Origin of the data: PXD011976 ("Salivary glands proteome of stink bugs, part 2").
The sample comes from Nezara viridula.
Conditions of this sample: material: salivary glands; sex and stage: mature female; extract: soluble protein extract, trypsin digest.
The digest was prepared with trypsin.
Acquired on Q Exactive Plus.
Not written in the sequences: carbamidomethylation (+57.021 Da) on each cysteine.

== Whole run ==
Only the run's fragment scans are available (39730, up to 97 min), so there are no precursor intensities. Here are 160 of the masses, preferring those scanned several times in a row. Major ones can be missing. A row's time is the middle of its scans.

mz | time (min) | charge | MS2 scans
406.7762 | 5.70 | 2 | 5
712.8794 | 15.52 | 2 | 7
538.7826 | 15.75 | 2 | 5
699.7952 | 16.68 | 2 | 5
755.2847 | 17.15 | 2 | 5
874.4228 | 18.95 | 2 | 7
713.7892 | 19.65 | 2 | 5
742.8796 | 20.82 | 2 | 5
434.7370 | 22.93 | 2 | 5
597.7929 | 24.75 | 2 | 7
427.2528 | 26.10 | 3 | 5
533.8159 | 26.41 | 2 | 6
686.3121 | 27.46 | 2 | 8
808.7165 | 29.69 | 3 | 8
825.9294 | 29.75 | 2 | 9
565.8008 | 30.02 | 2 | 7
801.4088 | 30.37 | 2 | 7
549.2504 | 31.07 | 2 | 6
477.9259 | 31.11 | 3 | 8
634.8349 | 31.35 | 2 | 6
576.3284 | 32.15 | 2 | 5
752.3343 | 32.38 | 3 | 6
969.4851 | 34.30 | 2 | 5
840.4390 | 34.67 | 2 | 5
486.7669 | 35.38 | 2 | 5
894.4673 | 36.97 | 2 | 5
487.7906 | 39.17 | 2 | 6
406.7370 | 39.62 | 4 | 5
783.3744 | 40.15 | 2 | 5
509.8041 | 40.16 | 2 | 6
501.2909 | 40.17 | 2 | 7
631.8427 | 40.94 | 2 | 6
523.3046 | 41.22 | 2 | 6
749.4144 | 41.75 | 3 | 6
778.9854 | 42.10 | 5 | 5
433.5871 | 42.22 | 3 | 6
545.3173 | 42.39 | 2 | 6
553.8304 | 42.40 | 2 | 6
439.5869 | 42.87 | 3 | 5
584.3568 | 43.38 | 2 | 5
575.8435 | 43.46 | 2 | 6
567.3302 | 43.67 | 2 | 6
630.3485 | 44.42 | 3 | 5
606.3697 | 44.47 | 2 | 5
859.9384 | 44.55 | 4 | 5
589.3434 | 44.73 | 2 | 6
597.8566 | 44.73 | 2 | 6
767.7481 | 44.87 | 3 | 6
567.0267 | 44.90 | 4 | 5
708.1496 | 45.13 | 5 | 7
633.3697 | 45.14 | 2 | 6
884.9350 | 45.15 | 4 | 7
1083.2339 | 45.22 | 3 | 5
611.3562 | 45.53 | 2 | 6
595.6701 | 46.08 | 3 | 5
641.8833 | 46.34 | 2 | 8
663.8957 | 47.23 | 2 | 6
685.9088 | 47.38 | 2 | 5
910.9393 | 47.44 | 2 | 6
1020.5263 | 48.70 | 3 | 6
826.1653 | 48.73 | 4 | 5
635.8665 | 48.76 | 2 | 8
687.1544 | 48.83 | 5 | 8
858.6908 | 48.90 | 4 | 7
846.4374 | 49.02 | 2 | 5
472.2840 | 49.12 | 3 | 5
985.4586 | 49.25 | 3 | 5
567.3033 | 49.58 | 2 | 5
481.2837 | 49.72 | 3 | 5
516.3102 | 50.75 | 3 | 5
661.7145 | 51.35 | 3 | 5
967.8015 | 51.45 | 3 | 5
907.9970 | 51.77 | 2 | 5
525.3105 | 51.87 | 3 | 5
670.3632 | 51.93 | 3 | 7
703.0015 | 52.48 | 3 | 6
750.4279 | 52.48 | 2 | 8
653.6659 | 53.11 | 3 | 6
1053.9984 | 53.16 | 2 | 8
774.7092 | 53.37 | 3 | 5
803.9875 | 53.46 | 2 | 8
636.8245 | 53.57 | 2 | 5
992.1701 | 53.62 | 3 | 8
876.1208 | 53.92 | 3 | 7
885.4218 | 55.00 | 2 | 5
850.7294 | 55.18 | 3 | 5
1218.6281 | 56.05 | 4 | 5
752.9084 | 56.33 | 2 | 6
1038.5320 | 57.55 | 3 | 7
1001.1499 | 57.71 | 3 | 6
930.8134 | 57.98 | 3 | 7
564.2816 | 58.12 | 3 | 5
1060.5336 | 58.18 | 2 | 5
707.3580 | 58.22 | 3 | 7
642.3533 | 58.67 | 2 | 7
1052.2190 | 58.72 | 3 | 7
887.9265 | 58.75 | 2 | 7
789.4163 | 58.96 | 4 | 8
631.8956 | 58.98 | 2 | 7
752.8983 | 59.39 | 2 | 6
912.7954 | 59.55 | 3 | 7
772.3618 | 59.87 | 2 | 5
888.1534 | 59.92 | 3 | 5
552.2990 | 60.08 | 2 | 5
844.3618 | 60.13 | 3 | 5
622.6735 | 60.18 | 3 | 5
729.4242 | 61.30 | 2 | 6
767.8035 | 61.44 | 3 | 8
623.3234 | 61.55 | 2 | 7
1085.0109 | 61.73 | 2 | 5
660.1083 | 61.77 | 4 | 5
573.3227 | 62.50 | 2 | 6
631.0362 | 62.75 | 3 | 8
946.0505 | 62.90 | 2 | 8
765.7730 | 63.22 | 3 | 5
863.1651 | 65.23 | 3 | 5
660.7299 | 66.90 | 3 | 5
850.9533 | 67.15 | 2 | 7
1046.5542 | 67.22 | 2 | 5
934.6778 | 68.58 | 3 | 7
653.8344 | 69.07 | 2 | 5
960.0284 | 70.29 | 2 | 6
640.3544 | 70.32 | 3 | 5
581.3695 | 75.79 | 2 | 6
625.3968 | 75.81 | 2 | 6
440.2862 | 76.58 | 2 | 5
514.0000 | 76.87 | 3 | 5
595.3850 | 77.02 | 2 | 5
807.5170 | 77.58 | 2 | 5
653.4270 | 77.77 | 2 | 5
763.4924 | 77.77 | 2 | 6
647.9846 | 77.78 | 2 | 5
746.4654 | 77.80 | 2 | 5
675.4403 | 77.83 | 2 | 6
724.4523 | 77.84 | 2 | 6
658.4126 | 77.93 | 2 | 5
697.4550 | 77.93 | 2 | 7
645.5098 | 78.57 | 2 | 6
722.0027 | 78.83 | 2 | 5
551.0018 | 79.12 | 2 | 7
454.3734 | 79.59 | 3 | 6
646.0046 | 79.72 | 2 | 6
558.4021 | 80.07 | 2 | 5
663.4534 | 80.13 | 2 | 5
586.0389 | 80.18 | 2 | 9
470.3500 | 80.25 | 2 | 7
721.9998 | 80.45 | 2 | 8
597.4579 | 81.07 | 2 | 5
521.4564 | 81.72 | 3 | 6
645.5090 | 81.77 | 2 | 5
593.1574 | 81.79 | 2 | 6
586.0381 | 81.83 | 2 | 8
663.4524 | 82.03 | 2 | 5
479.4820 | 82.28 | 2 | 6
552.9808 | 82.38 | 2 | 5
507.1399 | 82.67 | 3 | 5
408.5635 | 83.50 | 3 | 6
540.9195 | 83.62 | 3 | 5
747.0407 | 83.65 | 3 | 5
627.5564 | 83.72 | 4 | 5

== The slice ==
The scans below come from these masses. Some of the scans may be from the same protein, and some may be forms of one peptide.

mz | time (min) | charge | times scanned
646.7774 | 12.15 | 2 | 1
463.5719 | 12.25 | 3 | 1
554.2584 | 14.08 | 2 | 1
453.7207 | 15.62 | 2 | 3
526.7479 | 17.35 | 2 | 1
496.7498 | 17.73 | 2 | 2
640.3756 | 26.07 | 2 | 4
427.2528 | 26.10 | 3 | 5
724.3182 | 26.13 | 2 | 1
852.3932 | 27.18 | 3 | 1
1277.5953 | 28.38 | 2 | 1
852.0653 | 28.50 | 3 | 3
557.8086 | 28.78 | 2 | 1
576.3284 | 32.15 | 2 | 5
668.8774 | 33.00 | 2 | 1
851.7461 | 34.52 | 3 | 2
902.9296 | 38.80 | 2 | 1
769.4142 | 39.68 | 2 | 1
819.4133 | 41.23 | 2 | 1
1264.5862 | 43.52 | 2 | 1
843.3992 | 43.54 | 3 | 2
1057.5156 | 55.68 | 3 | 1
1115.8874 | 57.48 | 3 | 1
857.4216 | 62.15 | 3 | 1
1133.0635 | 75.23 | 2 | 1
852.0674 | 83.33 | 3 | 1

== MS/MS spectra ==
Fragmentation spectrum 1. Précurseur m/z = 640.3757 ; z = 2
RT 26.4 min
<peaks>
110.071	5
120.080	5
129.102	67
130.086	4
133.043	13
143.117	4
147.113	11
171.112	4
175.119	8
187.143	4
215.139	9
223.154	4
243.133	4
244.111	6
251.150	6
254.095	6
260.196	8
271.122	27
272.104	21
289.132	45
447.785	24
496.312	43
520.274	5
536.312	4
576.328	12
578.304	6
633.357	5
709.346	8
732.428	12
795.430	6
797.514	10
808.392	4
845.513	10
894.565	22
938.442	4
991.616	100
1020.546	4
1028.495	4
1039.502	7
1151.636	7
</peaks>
First choice: KCPPPEVLVIK
Match probability: 99%
Also possible: none found
Labelled peaks:
<peaks>
110.071	5 = ?
120.080	5 = ?
129.102	67 = y1-H2O
130.086	4 = y1-NH3
133.043	13 = imm(C(cam))
143.117	4 = ?
147.113	11 = y1
171.112	4 = ?
175.119	8 = ?
187.143	4 = ?
215.139	9 = ?
223.154	4 = ?
243.133	4 = ?
244.111	6 = ?
251.150	6 = ?
254.095	6 = ?
260.196	8 = y2
271.122	27 = b2-H2O
272.104	21 = b2-NH3
289.132	45 = b2
447.785	24 = y8^2+
496.312	43 = y9^2+
520.274	5 = internal-PPPEV
536.312	4 = ?
576.328	12 = y10^2+
578.304	6 = ?
633.357	5 = internal-PPPEVL
709.346	8 = ?
732.428	12 = ?
795.430	6 = ?
797.514	10 = y7
808.392	4 = b7
845.513	10 = ?
894.565	22 = y8
938.442	4 = ?
991.616	100 = y9
1020.546	4 = b9
1028.495	4 = ?
1039.502	7 = ?
1151.636	7 = y10
</peaks>

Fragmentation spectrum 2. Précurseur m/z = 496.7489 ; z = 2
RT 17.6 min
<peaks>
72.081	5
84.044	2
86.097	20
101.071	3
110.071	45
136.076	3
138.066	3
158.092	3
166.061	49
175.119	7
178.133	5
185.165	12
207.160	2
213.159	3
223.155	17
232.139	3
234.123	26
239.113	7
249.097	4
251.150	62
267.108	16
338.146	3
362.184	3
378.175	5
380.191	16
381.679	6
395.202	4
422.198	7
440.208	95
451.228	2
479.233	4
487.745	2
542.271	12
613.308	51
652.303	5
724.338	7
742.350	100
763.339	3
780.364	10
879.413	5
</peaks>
First choice: IHEAFYGR
Match probability: 99%
Also possible: none found
Labelled peaks:
<peaks>
72.081	5 = ?
84.044	2 = imm(E-H2O)
86.097	20 = imm(L/I)
101.071	3 = ?
110.071	45 = imm(H)
136.076	3 = imm(Y)
138.066	3 = ?
158.092	3 = y1-NH3
166.061	49 = ?
175.119	7 = y1
178.133	5 = ?
185.165	12 = ?
207.160	2 = ?
213.159	3 = ?
223.155	17 = a2
232.139	3 = y2
234.123	26 = ?
239.113	7 = internal-HE-CO
249.097	4 = internal-HE-H2O
251.150	62 = b2
267.108	16 = internal-HE
338.146	3 = internal-HEA
362.184	3 = b3-H2O
378.175	5 = y3-NH3
380.191	16 = b3
381.679	6 = ?
395.202	4 = y3
422.198	7 = ?
440.208	95 = y7^2+
451.228	2 = b4
479.233	4 = ?
487.745	2 = parent-H2O^2+
542.271	12 = y4
613.308	51 = y5
652.303	5 = ?
724.338	7 = y6-H2O
742.350	100 = y6
763.339	3 = ?
780.364	10 = ?
879.413	5 = y7
</peaks>

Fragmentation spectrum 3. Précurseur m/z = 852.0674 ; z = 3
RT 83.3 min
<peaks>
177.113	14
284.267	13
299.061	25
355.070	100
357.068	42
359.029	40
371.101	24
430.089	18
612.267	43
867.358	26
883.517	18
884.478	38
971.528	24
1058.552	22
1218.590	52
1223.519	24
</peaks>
First choice: HPSATDGSNINEICSSPNALENVK
Match probability: 90%
Also possible: none found
Labelled peaks:
<peaks>
177.113	14 = ?
284.267	13 = ?
299.061	25 = ?
355.070	100 = ?
357.068	42 = ?
359.029	40 = ?
371.101	24 = ?
430.089	18 = ?
612.267	43 = b12^2+
867.358	26 = b9
883.517	18 = ?
884.478	38 = y8
971.528	24 = y9
1058.552	22 = y10
1218.590	52 = y11
1223.519	24 = b12
</peaks>

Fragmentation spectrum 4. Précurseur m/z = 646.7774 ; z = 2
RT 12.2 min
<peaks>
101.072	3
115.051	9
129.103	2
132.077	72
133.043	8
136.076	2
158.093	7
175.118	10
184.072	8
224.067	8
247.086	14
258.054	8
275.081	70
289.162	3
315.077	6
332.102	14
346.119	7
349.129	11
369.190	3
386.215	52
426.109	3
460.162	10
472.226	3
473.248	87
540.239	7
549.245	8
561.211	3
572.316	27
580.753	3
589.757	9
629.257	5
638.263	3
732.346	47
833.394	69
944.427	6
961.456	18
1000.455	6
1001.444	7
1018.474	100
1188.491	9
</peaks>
First choice: NCGQTCVSPNR
Match probability: 99%
Also possible: none found
Labelled peaks:
<peaks>
101.072	3 = imm(Q)
115.051	9 = ?
129.103	2 = ?
132.077	72 = ?
133.043	8 = imm(C(cam))
136.076	2 = ?
158.093	7 = y1-NH3
175.118	10 = y1
184.072	8 = ?
224.067	8 = ?
247.086	14 = a2
258.054	8 = b2-NH3
275.081	70 = b2
289.162	3 = y2
315.077	6 = b3-NH3
332.102	14 = b3
346.119	7 = internal-CGQ
349.129	11 = ?
369.190	3 = y3-NH3
386.215	52 = y3
426.109	3 = ?
460.162	10 = b4
472.226	3 = y8-H2O^2+
473.248	87 = y4
540.239	7 = ?
549.245	8 = ?
561.211	3 = b5
572.316	27 = y5
580.753	3 = y10-H2O^2+
589.757	9 = y10^2+
629.257	5 = ?
638.263	3 = parent-NH3^2+
732.346	47 = y6
833.394	69 = y7
944.427	6 = y8-NH3
961.456	18 = y8
1000.455	6 = y9-H2O
1001.444	7 = y9-NH3
1018.474	100 = y9
1188.491	9 = ?
</peaks>

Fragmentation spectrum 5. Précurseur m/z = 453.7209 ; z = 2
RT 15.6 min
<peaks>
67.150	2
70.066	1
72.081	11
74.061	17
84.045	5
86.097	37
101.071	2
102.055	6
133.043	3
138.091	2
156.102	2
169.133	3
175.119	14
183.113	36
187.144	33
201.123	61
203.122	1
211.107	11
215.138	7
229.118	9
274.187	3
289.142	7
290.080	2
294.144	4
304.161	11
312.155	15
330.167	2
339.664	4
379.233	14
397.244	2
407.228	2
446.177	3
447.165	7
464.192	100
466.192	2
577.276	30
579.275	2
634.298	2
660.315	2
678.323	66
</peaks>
First choice: EVTICER
Match probability: 99%
Also possible: none found
Labelled peaks:
<peaks>
67.150	2 = ?
70.066	1 = ?
72.081	11 = imm(V)
74.061	17 = imm(T)
84.045	5 = imm(E-H2O)
86.097	37 = imm(L/I)
101.071	2 = ?
102.055	6 = a1
133.043	3 = imm(C(cam))
138.091	2 = ?
156.102	2 = ?
169.133	3 = ?
175.119	14 = y1
183.113	36 = ?
187.144	33 = internal-TI-CO
201.123	61 = a2
203.122	1 = ?
211.107	11 = b2-H2O
215.138	7 = internal-TI
229.118	9 = b2
274.187	3 = ?
289.142	7 = y4^2+
290.080	2 = internal-CE
294.144	4 = ?
304.161	11 = y2
312.155	15 = b3-H2O
330.167	2 = b3
339.664	4 = y5^2+
379.233	14 = ?
397.244	2 = ?
407.228	2 = ?
446.177	3 = y3-H2O
447.165	7 = y3-NH3
464.192	100 = y3
466.192	2 = ?
577.276	30 = y4
579.275	2 = ?
634.298	2 = ?
660.315	2 = y5-H2O
678.323	66 = y5
</peaks>

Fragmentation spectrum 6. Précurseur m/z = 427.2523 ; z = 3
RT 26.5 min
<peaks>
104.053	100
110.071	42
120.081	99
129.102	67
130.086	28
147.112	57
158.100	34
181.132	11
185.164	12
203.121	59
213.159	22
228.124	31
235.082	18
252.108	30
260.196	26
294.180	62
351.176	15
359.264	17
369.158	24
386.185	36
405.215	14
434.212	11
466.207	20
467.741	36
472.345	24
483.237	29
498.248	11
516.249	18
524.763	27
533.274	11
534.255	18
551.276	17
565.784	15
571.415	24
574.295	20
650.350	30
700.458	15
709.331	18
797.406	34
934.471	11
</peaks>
First choice: KCPPPEVLVIK
Match probability: 98%
Also possible: none found
Labelled peaks:
<peaks>
104.053	100 = ?
110.071	42 = ?
120.081	99 = ?
129.102	67 = y1-H2O
130.086	28 = y1-NH3
147.112	57 = y1
158.100	34 = ?
181.132	11 = ?
185.164	12 = ?
203.121	59 = ?
213.159	22 = ?
228.124	31 = ?
235.082	18 = ?
252.108	30 = ?
260.196	26 = y2
294.180	62 = ?
351.176	15 = ?
359.264	17 = y3
369.158	24 = b3-NH3
386.185	36 = b3
405.215	14 = ?
434.212	11 = ?
466.207	20 = b4-NH3
467.741	36 = ?
472.345	24 = y4
483.237	29 = b4
498.248	11 = ?
516.249	18 = ?
524.763	27 = ?
533.274	11 = ?
534.255	18 = ?
551.276	17 = ?
565.784	15 = ?
571.415	24 = y5
574.295	20 = ?
650.350	30 = ?
700.458	15 = y6
709.331	18 = b6
797.406	34 = ?
934.471	11 = ?
</peaks>

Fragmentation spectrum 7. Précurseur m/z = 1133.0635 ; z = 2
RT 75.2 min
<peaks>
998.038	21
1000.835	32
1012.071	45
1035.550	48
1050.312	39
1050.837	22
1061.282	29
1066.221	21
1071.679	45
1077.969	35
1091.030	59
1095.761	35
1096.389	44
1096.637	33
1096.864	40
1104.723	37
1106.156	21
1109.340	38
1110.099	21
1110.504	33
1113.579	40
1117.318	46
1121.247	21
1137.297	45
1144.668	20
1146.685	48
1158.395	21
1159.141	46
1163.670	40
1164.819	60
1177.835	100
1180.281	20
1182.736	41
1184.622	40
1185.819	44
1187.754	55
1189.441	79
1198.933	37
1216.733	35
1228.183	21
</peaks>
First choice: unknown

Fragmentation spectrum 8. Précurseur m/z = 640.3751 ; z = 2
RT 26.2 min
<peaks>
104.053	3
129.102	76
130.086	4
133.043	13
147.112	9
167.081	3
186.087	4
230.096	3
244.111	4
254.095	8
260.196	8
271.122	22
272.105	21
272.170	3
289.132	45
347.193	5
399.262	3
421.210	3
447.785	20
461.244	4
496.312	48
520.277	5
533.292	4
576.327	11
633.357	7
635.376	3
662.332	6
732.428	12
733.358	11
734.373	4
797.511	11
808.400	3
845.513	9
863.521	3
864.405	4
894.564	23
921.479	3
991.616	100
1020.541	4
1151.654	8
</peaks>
The same precursor as scan 1 and at about the same time. Recurring here: scan 1's y2, y7, y8, y8^2+, y9, y9^2+, y10 and y10^2+.
First choice: KCPPPEVLVIK
Match probability: 99%
Also possible: none found
Labelled peaks:
<peaks>
104.053	3 = ?
129.102	76 = y1-H2O
130.086	4 = y1-NH3
133.043	13 = imm(C(cam))
147.112	9 = y1
167.081	3 = ?
186.087	4 = ?
230.096	3 = ?
244.111	4 = ?
254.095	8 = ?
260.196	8 = y2
271.122	22 = b2-H2O
272.105	21 = b2-NH3
272.170	3 = ?
289.132	45 = b2
347.193	5 = ?
399.262	3 = y7^2+
421.210	3 = internal-PPPE
447.785	20 = y8^2+
461.244	4 = b8^2+
496.312	48 = y9^2+
520.277	5 = internal-PPPEV
533.292	4 = ?
576.327	11 = y10^2+
633.357	7 = internal-PPPEVL
635.376	3 = internal-PPEVLV
662.332	6 = ?
732.428	12 = ?
733.358	11 = ?
734.373	4 = ?
797.511	11 = y7
808.400	3 = b7
845.513	9 = ?
863.521	3 = ?
864.405	4 = ?
894.564	23 = y8
921.479	3 = b8
991.616	100 = y9
1020.541	4 = ?
1151.654	8 = y10
</peaks>

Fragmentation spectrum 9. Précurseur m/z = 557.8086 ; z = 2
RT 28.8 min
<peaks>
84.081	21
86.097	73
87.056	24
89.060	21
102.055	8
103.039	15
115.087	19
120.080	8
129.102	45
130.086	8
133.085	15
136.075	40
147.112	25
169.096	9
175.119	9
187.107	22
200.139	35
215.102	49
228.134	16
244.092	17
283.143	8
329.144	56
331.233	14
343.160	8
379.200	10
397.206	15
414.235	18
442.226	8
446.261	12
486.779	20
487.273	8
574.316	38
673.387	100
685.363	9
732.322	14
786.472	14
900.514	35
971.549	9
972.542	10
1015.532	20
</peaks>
First choice: VDNIVQDAIK
Match probability: 99%
Also possible: none found
Labelled peaks:
<peaks>
84.081	21 = imm(K-NH3)
86.097	73 = imm(L/I)
87.056	24 = imm(N)
89.060	21 = ?
102.055	8 = ?
103.039	15 = ?
115.087	19 = ?
120.080	8 = ?
129.102	45 = y1-H2O
130.086	8 = y1-NH3
133.085	15 = ?
136.075	40 = ?
147.112	25 = y1
169.096	9 = ?
175.119	9 = ?
187.107	22 = a2
200.139	35 = internal-NI-CO
215.102	49 = b2
228.134	16 = internal-NI
244.092	17 = internal-QD
283.143	8 = ?
329.144	56 = b3
331.233	14 = y3
343.160	8 = internal-DNI
379.200	10 = ?
397.206	15 = ?
414.235	18 = a4
442.226	8 = b4
446.261	12 = y4
486.779	20 = ?
487.273	8 = ?
574.316	38 = y5
673.387	100 = y6
685.363	9 = ?
732.322	14 = ?
786.472	14 = y7
900.514	35 = y8
971.549	9 = ?
972.542	10 = ?
1015.532	20 = y9
</peaks>

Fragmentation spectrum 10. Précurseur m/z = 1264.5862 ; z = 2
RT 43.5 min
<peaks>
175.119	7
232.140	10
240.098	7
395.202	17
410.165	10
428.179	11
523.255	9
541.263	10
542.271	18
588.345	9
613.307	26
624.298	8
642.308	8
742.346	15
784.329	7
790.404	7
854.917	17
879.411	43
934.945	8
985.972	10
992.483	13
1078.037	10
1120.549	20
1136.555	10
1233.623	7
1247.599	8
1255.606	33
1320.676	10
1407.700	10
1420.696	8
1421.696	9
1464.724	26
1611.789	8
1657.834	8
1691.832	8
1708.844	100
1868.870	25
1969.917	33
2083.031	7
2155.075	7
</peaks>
Relative to scan 2, the neutral mass is about 1535.67 Da heavier. Recurring here: scan 2's y1, y2, y3, y4, y5, y6 and y7.
First choice: EQSTLTCPFGSSIQIHEAFYGR
Match probability: 90%
Also possible: none found
Labelled peaks:
<peaks>
175.119	7 = y1
232.140	10 = y2
240.098	7 = b2-H2O
395.202	17 = y3
410.165	10 = ?
428.179	11 = b4-H2O
523.255	9 = ?
541.263	10 = b5-H2O
542.271	18 = y4
588.345	9 = ?
613.307	26 = y5
624.298	8 = ?
642.308	8 = b6-H2O
742.346	15 = y6
784.329	7 = ?
790.404	7 = ?
854.917	17 = y15^2+
879.411	43 = y7
934.945	8 = y16^2+
985.972	10 = ?
992.483	13 = y8
1078.037	10 = ?
1120.549	20 = y9
1136.555	10 = ?
1233.623	7 = y10
1247.599	8 = ?
1255.606	33 = parent-H2O^2+
1320.676	10 = y11
1407.700	10 = y12
1420.696	8 = ?
1421.696	9 = ?
1464.724	26 = y13
1611.789	8 = y14
1657.834	8 = ?
1691.832	8 = y15-NH3
1708.844	100 = y15
1868.870	25 = y16
1969.917	33 = y17
2083.031	7 = y18
2155.075	7 = ?
</peaks>

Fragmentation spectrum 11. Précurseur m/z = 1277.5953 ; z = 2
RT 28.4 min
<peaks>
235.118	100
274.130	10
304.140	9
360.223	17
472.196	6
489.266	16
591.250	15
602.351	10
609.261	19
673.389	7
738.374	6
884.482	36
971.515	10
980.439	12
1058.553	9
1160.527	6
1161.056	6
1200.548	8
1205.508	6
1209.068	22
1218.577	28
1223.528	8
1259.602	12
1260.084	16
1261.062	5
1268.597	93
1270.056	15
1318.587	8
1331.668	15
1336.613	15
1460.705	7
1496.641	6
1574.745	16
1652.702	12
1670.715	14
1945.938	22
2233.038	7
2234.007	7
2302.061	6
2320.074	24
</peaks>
The same neutral mass as scan 3, at another charge, but 55 min earlier. Recurring here: scan 3's b12, y8, y9, y10 and y11.
First choice: HPSATDGSNINEICSSPNALENVK
Match probability: 99%
Also possible: none found
Labelled peaks:
<peaks>
235.118	100 = b2
274.130	10 = ?
304.140	9 = b3-H2O
360.223	17 = y3
472.196	6 = ?
489.266	16 = y4
591.250	15 = b6-H2O
602.351	10 = y5
609.261	19 = b6
673.389	7 = y6
738.374	6 = ?
884.482	36 = y8
971.515	10 = y9
980.439	12 = b10
1058.553	9 = y10
1160.527	6 = y22^2+
1161.056	6 = ?
1200.548	8 = ?
1205.508	6 = b12-H2O
1209.068	22 = y23^2+
1218.577	28 = y11
1223.528	8 = b12
1259.602	12 = ?
1260.084	16 = ?
1261.062	5 = ?
1268.597	93 = parent-H2O^2+
1270.056	15 = ?
1318.587	8 = b13-H2O
1331.668	15 = y12
1336.613	15 = b13
1460.705	7 = y13
1496.641	6 = b14
1574.745	16 = y14
1652.702	12 = b16-H2O
1670.715	14 = b16
1945.938	22 = y18
2233.038	7 = y21
2234.007	7 = ?
2302.061	6 = y22-H2O
2320.074	24 = y22
</peaks>

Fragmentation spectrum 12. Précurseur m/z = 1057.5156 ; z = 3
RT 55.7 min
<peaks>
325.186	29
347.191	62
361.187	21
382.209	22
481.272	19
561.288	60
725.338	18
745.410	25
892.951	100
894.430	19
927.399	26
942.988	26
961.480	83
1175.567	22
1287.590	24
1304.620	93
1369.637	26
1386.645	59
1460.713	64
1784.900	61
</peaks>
First choice: VFNPANGQCIADVPNLGVEDVSEAIDVAEK
Match probability: 90%
Also possible: none found
Labelled peaks:
<peaks>
325.186	29 = internal-PNL
347.191	62 = y3
361.187	21 = b3
382.209	22 = internal-PNLG
481.272	19 = ?
561.288	60 = y5
725.338	18 = ?
745.410	25 = y7
892.951	100 = y17^2+
894.430	19 = ?
927.399	26 = ?
942.988	26 = ?
961.480	83 = y9
1175.567	22 = y11
1287.590	24 = b12
1304.620	93 = y12
1369.637	26 = b13-NH3
1386.645	59 = b13
1460.713	64 = y14
1784.900	61 = y17
</peaks>

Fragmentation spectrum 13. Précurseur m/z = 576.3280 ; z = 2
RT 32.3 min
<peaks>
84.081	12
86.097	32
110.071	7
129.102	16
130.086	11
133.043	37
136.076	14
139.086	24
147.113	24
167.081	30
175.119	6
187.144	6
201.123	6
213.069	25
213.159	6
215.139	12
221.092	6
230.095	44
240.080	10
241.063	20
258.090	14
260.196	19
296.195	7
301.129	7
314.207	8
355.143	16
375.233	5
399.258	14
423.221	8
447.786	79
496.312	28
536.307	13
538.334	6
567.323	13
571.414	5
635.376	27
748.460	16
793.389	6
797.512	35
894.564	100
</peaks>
Relative to scan 6, this peptide measures about 128.09 Da lighter. Shared peaks include that scan's y1, y2 and y5. Moved by the same mass: that scan's b3 to 258.090 (b2 here), b4 to 355.143 (b3 here).
First choice: CPPPEVLVIK
Match probability: 99%
Also possible: none found
Labelled peaks:
<peaks>
84.081	12 = imm(K-NH3)
86.097	32 = imm(L/I)
110.071	7 = ?
129.102	16 = y1-H2O
130.086	11 = y1-NH3
133.043	37 = a1
136.076	14 = ?
139.086	24 = ?
147.113	24 = y1
167.081	30 = ?
175.119	6 = ?
187.144	6 = ?
201.123	6 = ?
213.069	25 = ?
213.159	6 = internal-VL
215.139	12 = ?
221.092	6 = ?
230.095	44 = a2
240.080	10 = b2-H2O
241.063	20 = ?
258.090	14 = b2
260.196	19 = y2
296.195	7 = ?
301.129	7 = ?
314.207	8 = ?
355.143	16 = b3
375.233	5 = ?
399.258	14 = y7^2+
423.221	8 = internal-PPEV
447.786	79 = y8^2+
496.312	28 = y9^2+
536.307	13 = internal-PPEVL
538.334	6 = ?
567.323	13 = parent-H2O^2+
571.414	5 = y5
635.376	27 = internal-PPEVLV
748.460	16 = ?
793.389	6 = b7
797.512	35 = y7
894.564	100 = y8
</peaks>

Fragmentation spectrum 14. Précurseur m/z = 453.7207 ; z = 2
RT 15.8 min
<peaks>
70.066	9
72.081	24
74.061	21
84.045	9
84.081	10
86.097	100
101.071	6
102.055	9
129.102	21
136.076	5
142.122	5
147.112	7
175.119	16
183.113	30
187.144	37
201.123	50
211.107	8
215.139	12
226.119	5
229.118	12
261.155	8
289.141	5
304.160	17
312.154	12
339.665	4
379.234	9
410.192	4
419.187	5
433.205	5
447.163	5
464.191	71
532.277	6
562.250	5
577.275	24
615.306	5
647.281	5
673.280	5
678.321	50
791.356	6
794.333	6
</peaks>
The same precursor as scan 5 and at about the same time. Shared peaks include scan 5's b2, y1, y2, y3, y4, y4^2+, y5 and y5^2+.
First choice: EVTICER
Match probability: 99%
Also possible: none found
Labelled peaks:
<peaks>
70.066	9 = ?
72.081	24 = imm(V)
74.061	21 = imm(T)
84.045	9 = imm(E-H2O)
84.081	10 = ?
86.097	100 = imm(L/I)
101.071	6 = ?
102.055	9 = a1
129.102	21 = ?
136.076	5 = ?
142.122	5 = ?
147.112	7 = ?
175.119	16 = y1
183.113	30 = ?
187.144	37 = internal-TI-CO
201.123	50 = a2
211.107	8 = b2-H2O
215.139	12 = internal-TI
226.119	5 = ?
229.118	12 = b2
261.155	8 = ?
289.141	5 = y4^2+
304.160	17 = y2
312.154	12 = b3-H2O
339.665	4 = y5^2+
379.234	9 = ?
410.192	4 = ?
419.187	5 = ?
433.205	5 = ?
447.163	5 = y3-NH3
464.191	71 = y3
532.277	6 = ?
562.250	5 = ?
577.275	24 = y4
615.306	5 = ?
647.281	5 = ?
673.280	5 = ?
678.321	50 = y5
791.356	6 = ?
794.333	6 = ?
</peaks>

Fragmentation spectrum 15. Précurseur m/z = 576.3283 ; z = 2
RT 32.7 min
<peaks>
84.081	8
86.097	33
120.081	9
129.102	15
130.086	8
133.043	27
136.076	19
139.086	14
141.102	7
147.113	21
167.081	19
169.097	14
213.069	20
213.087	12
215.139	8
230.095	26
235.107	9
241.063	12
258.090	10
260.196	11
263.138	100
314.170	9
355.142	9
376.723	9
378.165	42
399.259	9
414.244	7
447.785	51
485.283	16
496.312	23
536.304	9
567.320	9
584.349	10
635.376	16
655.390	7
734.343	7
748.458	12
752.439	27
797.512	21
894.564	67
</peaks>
The same precursor as scan 13 and at about the same time. The peaks in common include scan 13's b3, y1, y2, y7, y7^2+, y8, y8^2+ and y9^2+.
First choice: CPPPEVLVIK
Match probability: 99%
Also possible: none found
Labelled peaks:
<peaks>
84.081	8 = imm(K-NH3)
86.097	33 = imm(L/I)
120.081	9 = ?
129.102	15 = y1-H2O
130.086	8 = y1-NH3
133.043	27 = a1
136.076	19 = ?
139.086	14 = ?
141.102	7 = ?
147.113	21 = y1
167.081	19 = ?
169.097	14 = ?
213.069	20 = ?
213.087	12 = ?
215.139	8 = ?
230.095	26 = a2
235.107	9 = ?
241.063	12 = ?
258.090	10 = b2
260.196	11 = y2
263.138	100 = ?
314.170	9 = ?
355.142	9 = b3
376.723	9 = ?
378.165	42 = ?
399.259	9 = y7^2+
414.244	7 = ?
447.785	51 = y8^2+
485.283	16 = ?
496.312	23 = y9^2+
536.304	9 = internal-PPEVL
567.320	9 = parent-H2O^2+
584.349	10 = ?
635.376	16 = internal-PPEVLV
655.390	7 = ?
734.343	7 = ?
748.458	12 = ?
752.439	27 = ?
797.512	21 = y7
894.564	67 = y8
</peaks>

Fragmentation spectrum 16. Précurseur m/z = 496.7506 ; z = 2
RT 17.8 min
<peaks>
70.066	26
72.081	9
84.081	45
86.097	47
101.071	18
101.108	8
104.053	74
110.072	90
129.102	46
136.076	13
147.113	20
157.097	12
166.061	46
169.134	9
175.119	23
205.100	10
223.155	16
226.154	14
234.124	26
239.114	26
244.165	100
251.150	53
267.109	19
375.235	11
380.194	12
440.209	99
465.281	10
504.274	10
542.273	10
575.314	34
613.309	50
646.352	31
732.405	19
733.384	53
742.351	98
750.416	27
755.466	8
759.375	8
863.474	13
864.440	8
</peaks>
Same precursor as scan 2 and at about the same time. Recurring here: that scan's b2, b3, y1, y4, y5, y6 and y7^2+.
First choice: IHEAFYGR
Match probability: 99%
Also possible: none found
Labelled peaks:
<peaks>
70.066	26 = ?
72.081	9 = ?
84.081	45 = ?
86.097	47 = imm(L/I)
101.071	18 = ?
101.108	8 = ?
104.053	74 = ?
110.072	90 = imm(H)
129.102	46 = ?
136.076	13 = imm(Y)
147.113	20 = ?
157.097	12 = ?
166.061	46 = ?
169.134	9 = ?
175.119	23 = y1
205.100	10 = ?
223.155	16 = a2
226.154	14 = ?
234.124	26 = ?
239.114	26 = internal-HE-CO
244.165	100 = ?
251.150	53 = b2
267.109	19 = internal-HE
375.235	11 = ?
380.194	12 = b3
440.209	99 = y7^2+
465.281	10 = ?
504.274	10 = ?
542.273	10 = y4
575.314	34 = ?
613.309	50 = y5
646.352	31 = ?
732.405	19 = ?
733.384	53 = ?
742.351	98 = y6
750.416	27 = ?
755.466	8 = ?
759.375	8 = ?
863.474	13 = ?
864.440	8 = ?
</peaks>

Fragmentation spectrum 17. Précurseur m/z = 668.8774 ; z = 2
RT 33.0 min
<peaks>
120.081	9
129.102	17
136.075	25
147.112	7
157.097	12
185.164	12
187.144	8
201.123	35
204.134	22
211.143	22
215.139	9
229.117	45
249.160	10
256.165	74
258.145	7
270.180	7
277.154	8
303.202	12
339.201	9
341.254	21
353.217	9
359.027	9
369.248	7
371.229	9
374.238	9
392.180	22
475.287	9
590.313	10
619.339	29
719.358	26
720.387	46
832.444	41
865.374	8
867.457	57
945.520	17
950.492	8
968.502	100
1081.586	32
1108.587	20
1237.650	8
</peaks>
First choice: VGVITFTGSTAVGK
Match probability: 99%
Also possible: none found
Labelled peaks:
<peaks>
120.081	9 = imm(F)
129.102	17 = a2
136.075	25 = ?
147.112	7 = y1
157.097	12 = b2
185.164	12 = ?
187.144	8 = internal-IT-CO
201.123	35 = ?
204.134	22 = y2
211.143	22 = ?
215.139	9 = internal-IT
229.117	45 = ?
249.160	10 = ?
256.165	74 = b3
258.145	7 = ?
270.180	7 = internal-GVI
277.154	8 = ?
303.202	12 = y3
339.201	9 = ?
341.254	21 = a4
353.217	9 = ?
359.027	9 = ?
369.248	7 = b4
371.229	9 = internal-GVIT
374.238	9 = y4
392.180	22 = ?
475.287	9 = y5
590.313	10 = ?
619.339	29 = y7
719.358	26 = ?
720.387	46 = y8
832.444	41 = ?
865.374	8 = ?
867.457	57 = y9
945.520	17 = ?
950.492	8 = y10-H2O
968.502	100 = y10
1081.586	32 = y11
1108.587	20 = ?
1237.650	8 = ?
</peaks>

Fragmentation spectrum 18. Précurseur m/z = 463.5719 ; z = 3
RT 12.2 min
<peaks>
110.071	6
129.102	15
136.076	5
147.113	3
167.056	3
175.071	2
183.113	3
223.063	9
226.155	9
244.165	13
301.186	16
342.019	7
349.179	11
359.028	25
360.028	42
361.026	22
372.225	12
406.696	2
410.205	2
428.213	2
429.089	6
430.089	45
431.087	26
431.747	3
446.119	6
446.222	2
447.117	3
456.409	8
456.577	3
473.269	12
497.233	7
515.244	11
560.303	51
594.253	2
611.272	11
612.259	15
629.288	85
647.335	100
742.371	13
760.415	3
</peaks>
First choice: KPDSSNISSTAGPK
Match probability: 99%
Also possible: none found
Labelled peaks:
<peaks>
110.071	6 = ?
129.102	15 = y1-H2O
136.076	5 = ?
147.113	3 = y1
167.056	3 = ?
175.071	2 = internal-SS
183.113	3 = ?
223.063	9 = ?
226.155	9 = b2
244.165	13 = y2
301.186	16 = y3
342.019	7 = ?
349.179	11 = ?
359.028	25 = ?
360.028	42 = ?
361.026	22 = ?
372.225	12 = y4
406.696	2 = b8-NH3^2+
410.205	2 = b4-H2O
428.213	2 = b4
429.089	6 = ?
430.089	45 = ?
431.087	26 = ?
431.747	3 = ?
446.119	6 = ?
446.222	2 = ?
447.117	3 = ?
456.409	8 = ?
456.577	3 = ?
473.269	12 = y5
497.233	7 = b5-H2O
515.244	11 = b5
560.303	51 = y6
594.253	2 = ?
611.272	11 = b6-H2O
612.259	15 = b6-NH3
629.288	85 = b6
647.335	100 = y7
742.371	13 = b7
760.415	3 = y8
</peaks>

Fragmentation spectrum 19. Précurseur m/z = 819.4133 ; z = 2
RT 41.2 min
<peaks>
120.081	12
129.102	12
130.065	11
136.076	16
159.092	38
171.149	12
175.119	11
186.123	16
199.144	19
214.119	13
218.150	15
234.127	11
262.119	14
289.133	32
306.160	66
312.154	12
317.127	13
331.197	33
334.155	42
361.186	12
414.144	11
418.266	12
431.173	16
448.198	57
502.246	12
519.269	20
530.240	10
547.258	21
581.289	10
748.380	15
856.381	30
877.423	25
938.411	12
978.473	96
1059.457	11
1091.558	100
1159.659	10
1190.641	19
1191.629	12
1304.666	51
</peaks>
First choice: WFNVITENSESIAK
Match probability: 99%
Also possible: none found
Labelled peaks:
<peaks>
120.081	12 = imm(F)
129.102	12 = y1-H2O
130.065	11 = ?
136.076	16 = ?
159.092	38 = imm(W)
171.149	12 = ?
175.119	11 = ?
186.123	16 = internal-NV-CO
199.144	19 = ?
214.119	13 = internal-NV
218.150	15 = y2
234.127	11 = ?
262.119	14 = internal-FN
289.133	32 = ?
306.160	66 = a2
312.154	12 = ?
317.127	13 = ?
331.197	33 = ?
334.155	42 = b2
361.186	12 = internal-FNV
414.144	11 = ?
418.266	12 = y4
431.173	16 = b3-NH3
448.198	57 = b3
502.246	12 = ?
519.269	20 = ?
530.240	10 = b4-NH3
547.258	21 = ?
581.289	10 = ?
748.380	15 = y7
856.381	30 = ?
877.423	25 = y8
938.411	12 = ?
978.473	96 = y9
1059.457	11 = ?
1091.558	100 = y10
1159.659	10 = ?
1190.641	19 = ?
1191.629	12 = ?
1304.666	51 = y12
</peaks>

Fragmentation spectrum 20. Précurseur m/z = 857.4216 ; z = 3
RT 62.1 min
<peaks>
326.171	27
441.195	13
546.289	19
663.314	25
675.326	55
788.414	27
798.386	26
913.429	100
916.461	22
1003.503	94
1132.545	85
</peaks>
First choice: PGLTQDSVDPLDSLESQIEELER
Match probability: 90%
Also possible: none found
Labelled peaks:
<peaks>
326.171	27 = internal-DPL
441.195	13 = internal-DPLD
546.289	19 = y4
663.314	25 = ?
675.326	55 = y5
788.414	27 = y6
798.386	26 = b8
913.429	100 = b9
916.461	22 = y7
1003.503	94 = y8
1132.545	85 = y9
</peaks>

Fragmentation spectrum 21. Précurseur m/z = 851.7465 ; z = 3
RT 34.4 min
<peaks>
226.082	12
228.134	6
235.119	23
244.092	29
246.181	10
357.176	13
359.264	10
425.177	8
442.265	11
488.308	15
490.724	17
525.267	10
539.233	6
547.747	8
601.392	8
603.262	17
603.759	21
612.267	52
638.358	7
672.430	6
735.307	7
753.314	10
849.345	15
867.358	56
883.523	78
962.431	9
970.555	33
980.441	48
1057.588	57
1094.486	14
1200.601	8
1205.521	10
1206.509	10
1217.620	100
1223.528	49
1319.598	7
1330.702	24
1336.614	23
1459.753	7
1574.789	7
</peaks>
First choice: HPSATDGSNINEICSSPNALEIVK
Match probability: 99%
Also possible: none found
Labelled peaks:
<peaks>
226.082	12 = internal-NE-H2O
228.134	6 = internal-NI
235.119	23 = b2
244.092	29 = internal-NE
246.181	10 = y2
357.176	13 = internal-INE
359.264	10 = y3
425.177	8 = b9-H2O^2+
442.265	11 = y8^2+
488.308	15 = y4
490.724	17 = b10^2+
525.267	10 = internal-PNALE
539.233	6 = b11-NH3^2+
547.747	8 = b11^2+
601.392	8 = y5
603.262	17 = b12-H2O^2+
603.759	21 = b12-NH3^2+
612.267	52 = b12^2+
638.358	7 = ?
672.430	6 = y6
735.307	7 = b8-H2O
753.314	10 = b8
849.345	15 = b9-H2O
867.358	56 = b9
883.523	78 = y8
962.431	9 = b10-H2O
970.555	33 = y9
980.441	48 = b10
1057.588	57 = y10
1094.486	14 = b11
1200.601	8 = y11-NH3
1205.521	10 = b12-H2O
1206.509	10 = b12-NH3
1217.620	100 = y11
1223.528	49 = b12
1319.598	7 = ?
1330.702	24 = y12
1336.614	23 = b13
1459.753	7 = y13
1574.789	7 = ?
</peaks>

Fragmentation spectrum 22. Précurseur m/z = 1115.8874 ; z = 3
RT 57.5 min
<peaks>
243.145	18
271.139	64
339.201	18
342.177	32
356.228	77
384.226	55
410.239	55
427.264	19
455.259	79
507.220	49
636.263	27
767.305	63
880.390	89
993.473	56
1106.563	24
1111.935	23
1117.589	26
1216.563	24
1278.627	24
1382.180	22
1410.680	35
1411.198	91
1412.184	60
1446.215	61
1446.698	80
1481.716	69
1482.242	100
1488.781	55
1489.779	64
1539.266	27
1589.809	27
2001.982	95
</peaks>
First choice: AGAALAAGCTCVIKPAEDTPLTALILMECAEK
Match probability: 99%
Also possible: none found
Labelled peaks:
<peaks>
243.145	18 = a4
271.139	64 = b4
339.201	18 = ?
342.177	32 = ?
356.228	77 = a5
384.226	55 = b5
410.239	55 = ?
427.264	19 = a6
455.259	79 = b6
507.220	49 = y4
636.263	27 = y5
767.305	63 = y6
880.390	89 = y7
993.473	56 = y8
1106.563	24 = y9
1111.935	23 = ?
1117.589	26 = ?
1216.563	24 = b13
1278.627	24 = y11
1382.180	22 = y24^2+
1410.680	35 = y25^2+
1411.198	91 = b28-H2O^2+
1412.184	60 = ?
1446.215	61 = y26^2+
1446.698	80 = ?
1481.716	69 = y27^2+
1482.242	100 = ?
1488.781	55 = y13
1489.779	64 = y13 M+1
1539.266	27 = ?
1589.809	27 = y14
2001.982	95 = y18
</peaks>

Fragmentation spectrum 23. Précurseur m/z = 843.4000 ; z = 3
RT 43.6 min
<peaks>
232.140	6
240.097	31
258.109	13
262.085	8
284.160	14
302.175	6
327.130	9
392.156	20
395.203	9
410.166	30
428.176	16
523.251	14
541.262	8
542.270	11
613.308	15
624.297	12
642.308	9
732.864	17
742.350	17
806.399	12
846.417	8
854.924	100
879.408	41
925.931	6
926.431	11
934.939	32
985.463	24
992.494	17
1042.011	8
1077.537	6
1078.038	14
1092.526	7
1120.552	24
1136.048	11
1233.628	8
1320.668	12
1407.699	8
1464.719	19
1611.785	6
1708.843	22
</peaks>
Same neutral mass as scan 10, at another charge and at about the same time. Recurring here: that scan's y10, y11, y12, y13, y14, y15, y15^2+ and y16^2+.
First choice: EQSTLTCPFGSSIQIHEAFYGR
Match probability: 99%
Also possible: none found
Labelled peaks:
<peaks>
232.140	6 = y2
240.097	31 = b2-H2O
258.109	13 = b2
262.085	8 = internal-TC
284.160	14 = ?
302.175	6 = ?
327.130	9 = b3-H2O
392.156	20 = ?
395.203	9 = y3
410.166	30 = ?
428.176	16 = b4-H2O
523.251	14 = ?
541.262	8 = b5-H2O
542.270	11 = y4
613.308	15 = y5
624.297	12 = ?
642.308	9 = b6-H2O
732.864	17 = y13^2+
742.350	17 = y6
806.399	12 = y14^2+
846.417	8 = y15-NH3^2+
854.924	100 = y15^2+
879.408	41 = y7
925.931	6 = y16-H2O^2+
926.431	11 = y16-NH3^2+
934.939	32 = y16^2+
985.463	24 = y17^2+
992.494	17 = y8
1042.011	8 = y18^2+
1077.537	6 = ?
1078.038	14 = ?
1092.526	7 = y19^2+
1120.552	24 = y9
1136.048	11 = y20^2+
1233.628	8 = y10
1320.668	12 = y11
1407.699	8 = y12
1464.719	19 = y13
1611.785	6 = y14
1708.843	22 = y15
</peaks>

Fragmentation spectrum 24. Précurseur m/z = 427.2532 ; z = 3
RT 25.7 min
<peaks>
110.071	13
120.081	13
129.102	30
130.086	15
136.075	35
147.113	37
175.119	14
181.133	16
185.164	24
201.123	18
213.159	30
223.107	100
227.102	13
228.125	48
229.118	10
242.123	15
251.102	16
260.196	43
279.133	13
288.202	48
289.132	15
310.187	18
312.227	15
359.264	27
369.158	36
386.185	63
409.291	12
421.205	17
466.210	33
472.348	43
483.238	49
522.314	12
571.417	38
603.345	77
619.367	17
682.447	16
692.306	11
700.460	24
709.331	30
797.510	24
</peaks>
The same neutral mass as scan 1, in a different charge state. Recurring here: that scan's b2, y1, y2 and y7.
First choice: KCPPPEVLVIK
Match probability: 99%
Also possible: none found
Labelled peaks:
<peaks>
110.071	13 = ?
120.081	13 = ?
129.102	30 = y1-H2O
130.086	15 = y1-NH3
136.075	35 = ?
147.113	37 = y1
175.119	14 = ?
181.133	16 = ?
185.164	24 = internal-VL-CO
201.123	18 = internal-EV-CO
213.159	30 = internal-VL
223.107	100 = ?
227.102	13 = internal-PE
228.125	48 = ?
229.118	10 = internal-EV
242.123	15 = b4^2+
251.102	16 = ?
260.196	43 = y2
279.133	13 = ?
288.202	48 = ?
289.132	15 = b2
310.187	18 = ?
312.227	15 = internal-VLV
359.264	27 = y3
369.158	36 = b3-NH3
386.185	63 = b3
409.291	12 = ?
421.205	17 = internal-PPPE
466.210	33 = b4-NH3
472.348	43 = y4
483.238	49 = b4
522.314	12 = ?
571.417	38 = y5
603.345	77 = ?
619.367	17 = ?
682.447	16 = y6-H2O
692.306	11 = b6-NH3
700.460	24 = y6
709.331	30 = b6
797.510	24 = y7
</peaks>

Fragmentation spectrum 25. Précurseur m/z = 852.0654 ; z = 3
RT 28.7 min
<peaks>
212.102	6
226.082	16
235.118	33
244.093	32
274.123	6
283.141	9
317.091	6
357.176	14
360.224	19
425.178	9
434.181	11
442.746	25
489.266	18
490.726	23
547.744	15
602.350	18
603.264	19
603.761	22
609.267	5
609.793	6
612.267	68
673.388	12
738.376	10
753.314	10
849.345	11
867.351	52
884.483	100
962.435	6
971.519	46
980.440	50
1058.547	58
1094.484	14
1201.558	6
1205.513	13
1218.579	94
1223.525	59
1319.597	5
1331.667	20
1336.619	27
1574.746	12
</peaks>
Same neutral mass as scan 11, at another charge and at about the same time. Recurring here: scan 11's y5, y6, y8, y9, y10, y11, y12 and y14.
First choice: HPSATDGSNINEICSSPNALENVK
Match probability: 99%
Also possible: none found
Labelled peaks:
<peaks>
212.102	6 = internal-PN
226.082	16 = internal-NE-H2O
235.118	33 = b2
244.093	32 = internal-NE
274.123	6 = internal-IC
283.141	9 = internal-PNA
317.091	6 = ?
357.176	14 = internal-INE
360.224	19 = y3
425.178	9 = b9-H2O^2+
434.181	11 = b9^2+
442.746	25 = y8^2+
489.266	18 = y4
490.726	23 = b10^2+
547.744	15 = b11^2+
602.350	18 = y5
603.264	19 = b12-H2O^2+
603.761	22 = b12-NH3^2+
609.267	5 = b6
609.793	6 = y11^2+
612.267	68 = b12^2+
673.388	12 = y6
738.376	10 = ?
753.314	10 = b8
849.345	11 = b9-H2O
867.351	52 = b9
884.483	100 = y8
962.435	6 = b10-H2O
971.519	46 = y9
980.440	50 = b10
1058.547	58 = y10
1094.484	14 = b11
1201.558	6 = y11-NH3
1205.513	13 = b12-H2O
1218.579	94 = y11
1223.525	59 = b12
1319.597	5 = b13-NH3
1331.667	20 = y12
1336.619	27 = b13
1574.746	12 = y14
</peaks>

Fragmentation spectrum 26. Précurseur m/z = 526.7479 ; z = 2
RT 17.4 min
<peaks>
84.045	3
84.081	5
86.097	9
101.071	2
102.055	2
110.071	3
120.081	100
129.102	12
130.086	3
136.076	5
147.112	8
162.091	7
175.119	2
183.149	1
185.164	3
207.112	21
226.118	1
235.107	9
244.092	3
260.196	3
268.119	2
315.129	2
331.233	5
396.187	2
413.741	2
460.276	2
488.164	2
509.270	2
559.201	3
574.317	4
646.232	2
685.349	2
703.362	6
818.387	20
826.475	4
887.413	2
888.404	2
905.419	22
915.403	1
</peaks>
First choice: FSDENEALK
Match probability: 99%
Also possible: none found
Labelled peaks:
<peaks>
84.045	3 = imm(E-H2O)
84.081	5 = imm(K-NH3)
86.097	9 = imm(L/I)
101.071	2 = ?
102.055	2 = imm(E)
110.071	3 = ?
120.081	100 = imm(F)
129.102	12 = y1-H2O
130.086	3 = y1-NH3
136.076	5 = ?
147.112	8 = y1
162.091	7 = ?
175.119	2 = ?
183.149	1 = ?
185.164	3 = ?
207.112	21 = a2
226.118	1 = ?
235.107	9 = b2
244.092	3 = internal-EN
260.196	3 = y2
268.119	2 = ?
315.129	2 = internal-NEA
331.233	5 = y3
396.187	2 = ?
413.741	2 = ?
460.276	2 = y4
488.164	2 = internal-DENE
509.270	2 = ?
559.201	3 = ?
574.317	4 = y5
646.232	2 = ?
685.349	2 = y6-H2O
703.362	6 = y6
818.387	20 = y7
826.475	4 = ?
887.413	2 = y8-H2O
888.404	2 = ?
905.419	22 = y8
915.403	1 = ?
</peaks>

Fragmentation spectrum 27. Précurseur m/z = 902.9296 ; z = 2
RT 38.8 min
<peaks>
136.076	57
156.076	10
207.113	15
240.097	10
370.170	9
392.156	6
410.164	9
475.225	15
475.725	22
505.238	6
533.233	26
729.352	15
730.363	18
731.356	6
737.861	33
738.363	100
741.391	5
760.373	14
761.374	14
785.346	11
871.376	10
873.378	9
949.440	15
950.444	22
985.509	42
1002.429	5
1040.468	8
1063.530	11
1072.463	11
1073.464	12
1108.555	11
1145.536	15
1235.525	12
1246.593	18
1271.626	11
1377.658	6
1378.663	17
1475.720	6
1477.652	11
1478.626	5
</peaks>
Relative to scan 10, this peptide measures about 723.31 Da lighter. Moved by the same mass: scan 10's y15 to 985.509 (y9 here), y16 to 1145.536 (y10 here), y17 to 1246.593 (y11 here).
First choice: EQSTLTCPFGSSIQIH
Match probability: 90%
Also possible: none found
Labelled peaks:
<peaks>
136.076	57 = ?
156.076	10 = y1
207.113	15 = ?
240.097	10 = b2-H2O
370.170	9 = ?
392.156	6 = ?
410.164	9 = ?
475.225	15 = ?
475.725	22 = ?
505.238	6 = ?
533.233	26 = ?
729.352	15 = ?
730.363	18 = ?
731.356	6 = ?
737.861	33 = ?
738.363	100 = ?
741.391	5 = y7
760.373	14 = ?
761.374	14 = ?
785.346	11 = ?
871.376	10 = ?
873.378	9 = ?
949.440	15 = ?
950.444	22 = ?
985.509	42 = y9
1002.429	5 = ?
1040.468	8 = ?
1063.530	11 = ?
1072.463	11 = ?
1073.464	12 = ?
1108.555	11 = ?
1145.536	15 = y10
1235.525	12 = ?
1246.593	18 = y11
1271.626	11 = ?
1377.658	6 = ?
1378.663	17 = ?
1475.720	6 = ?
1477.652	11 = ?
1478.626	5 = ?
</peaks>

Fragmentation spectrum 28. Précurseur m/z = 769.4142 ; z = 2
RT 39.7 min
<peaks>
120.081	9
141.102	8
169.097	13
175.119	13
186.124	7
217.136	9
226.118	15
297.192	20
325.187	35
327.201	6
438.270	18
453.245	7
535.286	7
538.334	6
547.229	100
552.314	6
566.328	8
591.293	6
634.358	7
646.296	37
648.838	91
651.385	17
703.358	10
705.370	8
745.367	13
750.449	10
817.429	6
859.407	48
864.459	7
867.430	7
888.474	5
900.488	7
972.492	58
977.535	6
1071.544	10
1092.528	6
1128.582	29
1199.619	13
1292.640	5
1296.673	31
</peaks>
First choice: AGIPAGVLNVVPCDR
Match probability: 99%
Also possible: none found
Labelled peaks:
<peaks>
120.081	9 = ?
141.102	8 = internal-PA-CO
169.097	13 = internal-PA
175.119	13 = y1
186.124	7 = ?
217.136	9 = ?
226.118	15 = internal-PAG
297.192	20 = ?
325.187	35 = internal-PAGV
327.201	6 = internal-VLN
438.270	18 = internal-PAGVL
453.245	7 = ?
535.286	7 = ?
538.334	6 = a7
547.229	100 = y4
552.314	6 = internal-PAGVLN
566.328	8 = b7
591.293	6 = ?
634.358	7 = ?
646.296	37 = y5
648.838	91 = y12^2+
651.385	17 = ?
703.358	10 = ?
705.370	8 = ?
745.367	13 = y6
750.449	10 = ?
817.429	6 = ?
859.407	48 = y7
864.459	7 = ?
867.430	7 = ?
888.474	5 = ?
900.488	7 = ?
972.492	58 = y8
977.535	6 = ?
1071.544	10 = ?
1092.528	6 = ?
1128.582	29 = y10
1199.619	13 = y11
1292.640	5 = ?
1296.673	31 = y12
</peaks>

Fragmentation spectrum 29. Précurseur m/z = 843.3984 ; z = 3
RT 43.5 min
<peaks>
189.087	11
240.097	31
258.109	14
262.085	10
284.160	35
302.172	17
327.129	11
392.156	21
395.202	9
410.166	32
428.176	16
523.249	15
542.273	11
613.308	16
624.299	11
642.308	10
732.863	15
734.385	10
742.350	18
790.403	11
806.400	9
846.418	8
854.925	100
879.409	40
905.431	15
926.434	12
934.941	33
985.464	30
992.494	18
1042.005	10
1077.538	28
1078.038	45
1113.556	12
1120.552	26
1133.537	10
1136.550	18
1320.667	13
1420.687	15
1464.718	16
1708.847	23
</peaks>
Same precursor as scan 23 and at about the same time. The peaks in common include that scan's y13, y13^2+, y14^2+, y15, y15^2+, y16^2+, y17^2+ and y18^2+.
First choice: EQSTLTCPFGSSIQIHEAFYGR
Match probability: 99%
Also possible: none found
Labelled peaks:
<peaks>
189.087	11 = internal-ST
240.097	31 = b2-H2O
258.109	14 = b2
262.085	10 = internal-TC
284.160	35 = internal-STL-H2O
302.172	17 = internal-STL
327.129	11 = b3-H2O
392.156	21 = ?
395.202	9 = y3
410.166	32 = ?
428.176	16 = b4-H2O
523.249	15 = ?
542.273	11 = y4
613.308	16 = y5
624.299	11 = ?
642.308	10 = b6-H2O
732.863	15 = y13^2+
734.385	10 = ?
742.350	18 = y6
790.403	11 = ?
806.400	9 = y14^2+
846.418	8 = y15-NH3^2+
854.925	100 = y15^2+
879.409	40 = y7
905.431	15 = ?
926.434	12 = y16-NH3^2+
934.941	33 = y16^2+
985.464	30 = y17^2+
992.494	18 = y8
1042.005	10 = y18^2+
1077.538	28 = ?
1078.038	45 = ?
1113.556	12 = ?
1120.552	26 = y9
1133.537	10 = ?
1136.550	18 = ?
1320.667	13 = y11
1420.687	15 = ?
1464.718	16 = y13
1708.847	23 = y15
</peaks>

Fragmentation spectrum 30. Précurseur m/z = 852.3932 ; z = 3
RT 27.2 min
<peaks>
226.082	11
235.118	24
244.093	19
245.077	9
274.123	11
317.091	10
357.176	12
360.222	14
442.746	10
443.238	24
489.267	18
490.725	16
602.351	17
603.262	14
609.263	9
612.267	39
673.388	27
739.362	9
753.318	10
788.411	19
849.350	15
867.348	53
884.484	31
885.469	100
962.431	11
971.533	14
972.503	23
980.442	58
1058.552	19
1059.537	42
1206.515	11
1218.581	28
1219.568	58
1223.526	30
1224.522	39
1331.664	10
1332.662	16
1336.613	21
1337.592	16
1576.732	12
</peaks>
Compared with scan 3, this peptide measures about 0.98 Da heavier. The peaks in common include that scan's b12 and b12^2+. Moved by the same mass: that scan's y8 to 885.469, y9 to 972.503, y10 to 1059.537, y11 to 1219.568.
First choice: HPSATDGSNINEICSSPN(deam)ALENVK
Match probability: 99%
Also possible: none found
Labelled peaks:
<peaks>
226.082	11 = internal-NE-H2O
235.118	24 = b2
244.093	19 = internal-NE
245.077	9 = ?
274.123	11 = internal-IC
317.091	10 = ?
357.176	12 = internal-INE
360.222	14 = y3
442.746	10 = ?
443.238	24 = y8^2+
489.267	18 = y4
490.725	16 = b10^2+
602.351	17 = y5
603.262	14 = b12-H2O^2+
609.263	9 = b6
612.267	39 = b12^2+
673.388	27 = y6
739.362	9 = ?
753.318	10 = b8
788.411	19 = y7
849.350	15 = b9-H2O
867.348	53 = ?
884.484	31 = ?
885.469	100 = y8
962.431	11 = b10-H2O
971.533	14 = ?
972.503	23 = y9
980.442	58 = b10
1058.552	19 = ?
1059.537	42 = y10
1206.515	11 = b12-NH3
1218.581	28 = ?
1219.568	58 = y11
1223.526	30 = b12
1224.522	39 = b12 M+1
1331.664	10 = ?
1332.662	16 = y12
1336.613	21 = b13
1337.592	16 = ?
1576.732	12 = ?
</peaks>

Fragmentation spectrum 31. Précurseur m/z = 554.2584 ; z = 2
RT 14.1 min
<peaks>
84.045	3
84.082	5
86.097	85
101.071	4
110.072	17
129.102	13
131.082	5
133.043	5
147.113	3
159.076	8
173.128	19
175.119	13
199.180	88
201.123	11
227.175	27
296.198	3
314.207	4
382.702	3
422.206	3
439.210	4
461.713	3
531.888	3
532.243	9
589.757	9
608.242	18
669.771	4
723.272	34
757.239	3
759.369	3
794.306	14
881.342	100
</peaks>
First choice: LISAN(deam)GCSER
Match probability: 99%
Also possible: none found
Labelled peaks:
<peaks>
84.045	3 = imm(E-H2O)
84.082	5 = ?
86.097	85 = imm(L/I)
101.071	4 = ?
110.072	17 = ?
129.102	13 = ?
131.082	5 = internal-SA-CO
133.043	5 = imm(C(cam))
147.113	3 = ?
159.076	8 = internal-SA
173.128	19 = internal-IS-CO
175.119	13 = y1
199.180	88 = a2
201.123	11 = internal-IS
227.175	27 = b2
296.198	3 = b3-H2O
314.207	4 = b3
382.702	3 = ?
422.206	3 = ?
439.210	4 = ?
461.713	3 = ?
531.888	3 = ?
532.243	9 = ?
589.757	9 = ?
608.242	18 = y5
669.771	4 = ?
723.272	34 = y6
757.239	3 = ?
759.369	3 = ?
794.306	14 = y7
881.342	100 = y8
</peaks>

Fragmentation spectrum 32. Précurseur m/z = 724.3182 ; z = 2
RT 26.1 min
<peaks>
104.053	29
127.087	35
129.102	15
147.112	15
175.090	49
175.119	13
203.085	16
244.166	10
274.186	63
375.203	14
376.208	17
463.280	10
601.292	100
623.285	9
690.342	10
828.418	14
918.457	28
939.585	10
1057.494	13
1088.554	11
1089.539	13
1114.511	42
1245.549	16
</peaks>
First choice: AMMGGGDNIPDDVR
Match probability: 99%
Also possible: none found
Labelled peaks:
<peaks>
104.053	29 = imm(M)
127.087	35 = ?
129.102	15 = ?
147.112	15 = ?
175.090	49 = a2
175.119	13 = y1
203.085	16 = b2
244.166	10 = ?
274.186	63 = y2
375.203	14 = ?
376.208	17 = ?
463.280	10 = ?
601.292	100 = y5
623.285	9 = y12^2+
690.342	10 = ?
828.418	14 = y7
918.457	28 = ?
939.585	10 = ?
1057.494	13 = y10
1088.554	11 = ?
1089.539	13 = ?
1114.511	42 = y11
1245.549	16 = y12
</peaks>

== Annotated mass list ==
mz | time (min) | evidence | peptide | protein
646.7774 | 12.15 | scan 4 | NCGQTCVSPNR | Aldehyde dehydrogenase domain-containing protein (A0A9P0EGN5)
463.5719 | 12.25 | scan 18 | KPDSSNISSTAGPK | Uncharacterized protein (A0A9P0HHB6)
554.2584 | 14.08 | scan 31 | LISAN(deam)GCSER | Uncharacterized protein (A0A9P0HHB6)
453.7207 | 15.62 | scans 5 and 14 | EVTICER | SUEL-type lectin domain-containing protein (A0A9P0E5X3)
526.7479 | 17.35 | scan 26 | FSDENEALK | Aldehyde dehydrogenase domain-containing protein (A0A9P0EGN5)
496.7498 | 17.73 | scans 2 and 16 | IHEAFYGR | SUEL-type lectin domain-containing protein (A0A9P0E5X3)
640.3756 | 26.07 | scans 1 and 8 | KCPPPEVLVIK | SUEL-type lectin domain-containing protein (A0A9P0E5X3)
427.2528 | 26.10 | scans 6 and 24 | KCPPPEVLVIK | SUEL-type lectin domain-containing protein (A0A9P0E5X3)
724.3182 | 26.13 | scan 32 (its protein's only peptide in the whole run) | AMMGGGDNIPDDVR | C2H2-type domain-containing protein (A0A9P0H3M9) (rests on one peptide)
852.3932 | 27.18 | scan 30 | HPSATDGSNINEICSSPN(deam)ALENVK | a variant or close relative of SUEL-type lectin domain-containing protein (A0A9P0E5X3)
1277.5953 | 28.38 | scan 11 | HPSATDGSNINEICSSPNALENVK | a variant or close relative of SUEL-type lectin domain-containing protein (A0A9P0E5X3)
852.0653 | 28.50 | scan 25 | HPSATDGSNINEICSSPNALENVK | a variant or close relative of SUEL-type lectin domain-containing protein (A0A9P0E5X3)
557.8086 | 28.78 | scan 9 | VDNIVQDAIK | Aldehyde dehydrogenase domain-containing protein (A0A9P0EGN5)
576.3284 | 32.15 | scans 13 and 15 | CPPPEVLVIK | SUEL-type lectin domain-containing protein (A0A9P0E5X3)
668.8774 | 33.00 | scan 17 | VGVITFTGSTAVGK | Aldehyde dehydrogenase domain-containing protein (A0A9P0EGN5)
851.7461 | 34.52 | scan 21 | HPSATDGSNINEICSSPNALEIVK | SUEL-type lectin domain-containing protein (A0A9P0E5X3)
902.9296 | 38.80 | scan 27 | EQSTLTCPFGSSIQIH | SUEL-type lectin domain-containing protein (A0A9P0E5X3)
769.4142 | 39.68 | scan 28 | AGIPAGVLNVVPCDR | Aldehyde dehydrogenase domain-containing protein (A0A9P0EGN5)
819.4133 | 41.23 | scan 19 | WFNVITENSESIAK | Aldehyde dehydrogenase domain-containing protein (A0A9P0EGN5)
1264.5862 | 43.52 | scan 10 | EQSTLTCPFGSSIQIHEAFYGR | SUEL-type lectin domain-containing protein (A0A9P0E5X3)
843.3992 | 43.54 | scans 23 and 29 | EQSTLTCPFGSSIQIHEAFYGR | SUEL-type lectin domain-containing protein (A0A9P0E5X3)
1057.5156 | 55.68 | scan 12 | VFNPANGQCIADVPNLGVEDVSEAIDVAEK | Aldehyde dehydrogenase domain-containing protein (A0A9P0EGN5)
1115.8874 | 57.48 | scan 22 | AGAALAAGCTCVIKPAEDTPLTALILMECAEK | Aldehyde dehydrogenase domain-containing protein (A0A9P0EGN5)
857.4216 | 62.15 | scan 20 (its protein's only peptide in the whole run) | PGLTQDSVDPLDSLESQIEELER | Uncharacterized protein (A0A9P0E185) (rests on one peptide)
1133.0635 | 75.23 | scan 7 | unlabelled | -
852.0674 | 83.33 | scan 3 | HPSATDGSNINEICSSPNALENVK | a variant or close relative of SUEL-type lectin domain-containing protein (A0A9P0E5X3)

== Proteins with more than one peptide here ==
- Scans 1, 2, 3, 5, 6, 8, 10, 11, 13, 14, 15, 16, 21, 23, 24, 25, 27, 29 and 30: 8 peptides of SUEL-type lectin domain-containing protein (NEZAVI_LOCUS4998, A0A9P0E5X3) or of its close relatives.
- Scans 4, 9, 12, 17, 19, 22, 26 and 28: 8 peptides of Aldehyde dehydrogenase domain-containing protein (NEZAVI_LOCUS4236, A0A9P0EGN5). These scans cover residues 50-79, 99-112, 187-233, 249-262, 307-317, 364-373 and 422-430 of its 508 residues.
- Scans 18 and 31: 2 peptides of Uncharacterized protein (NEZAVI_LOCUS10733, A0A9P0HHB6). These scans cover residues 65-78 and 392-401 of its 441 residues.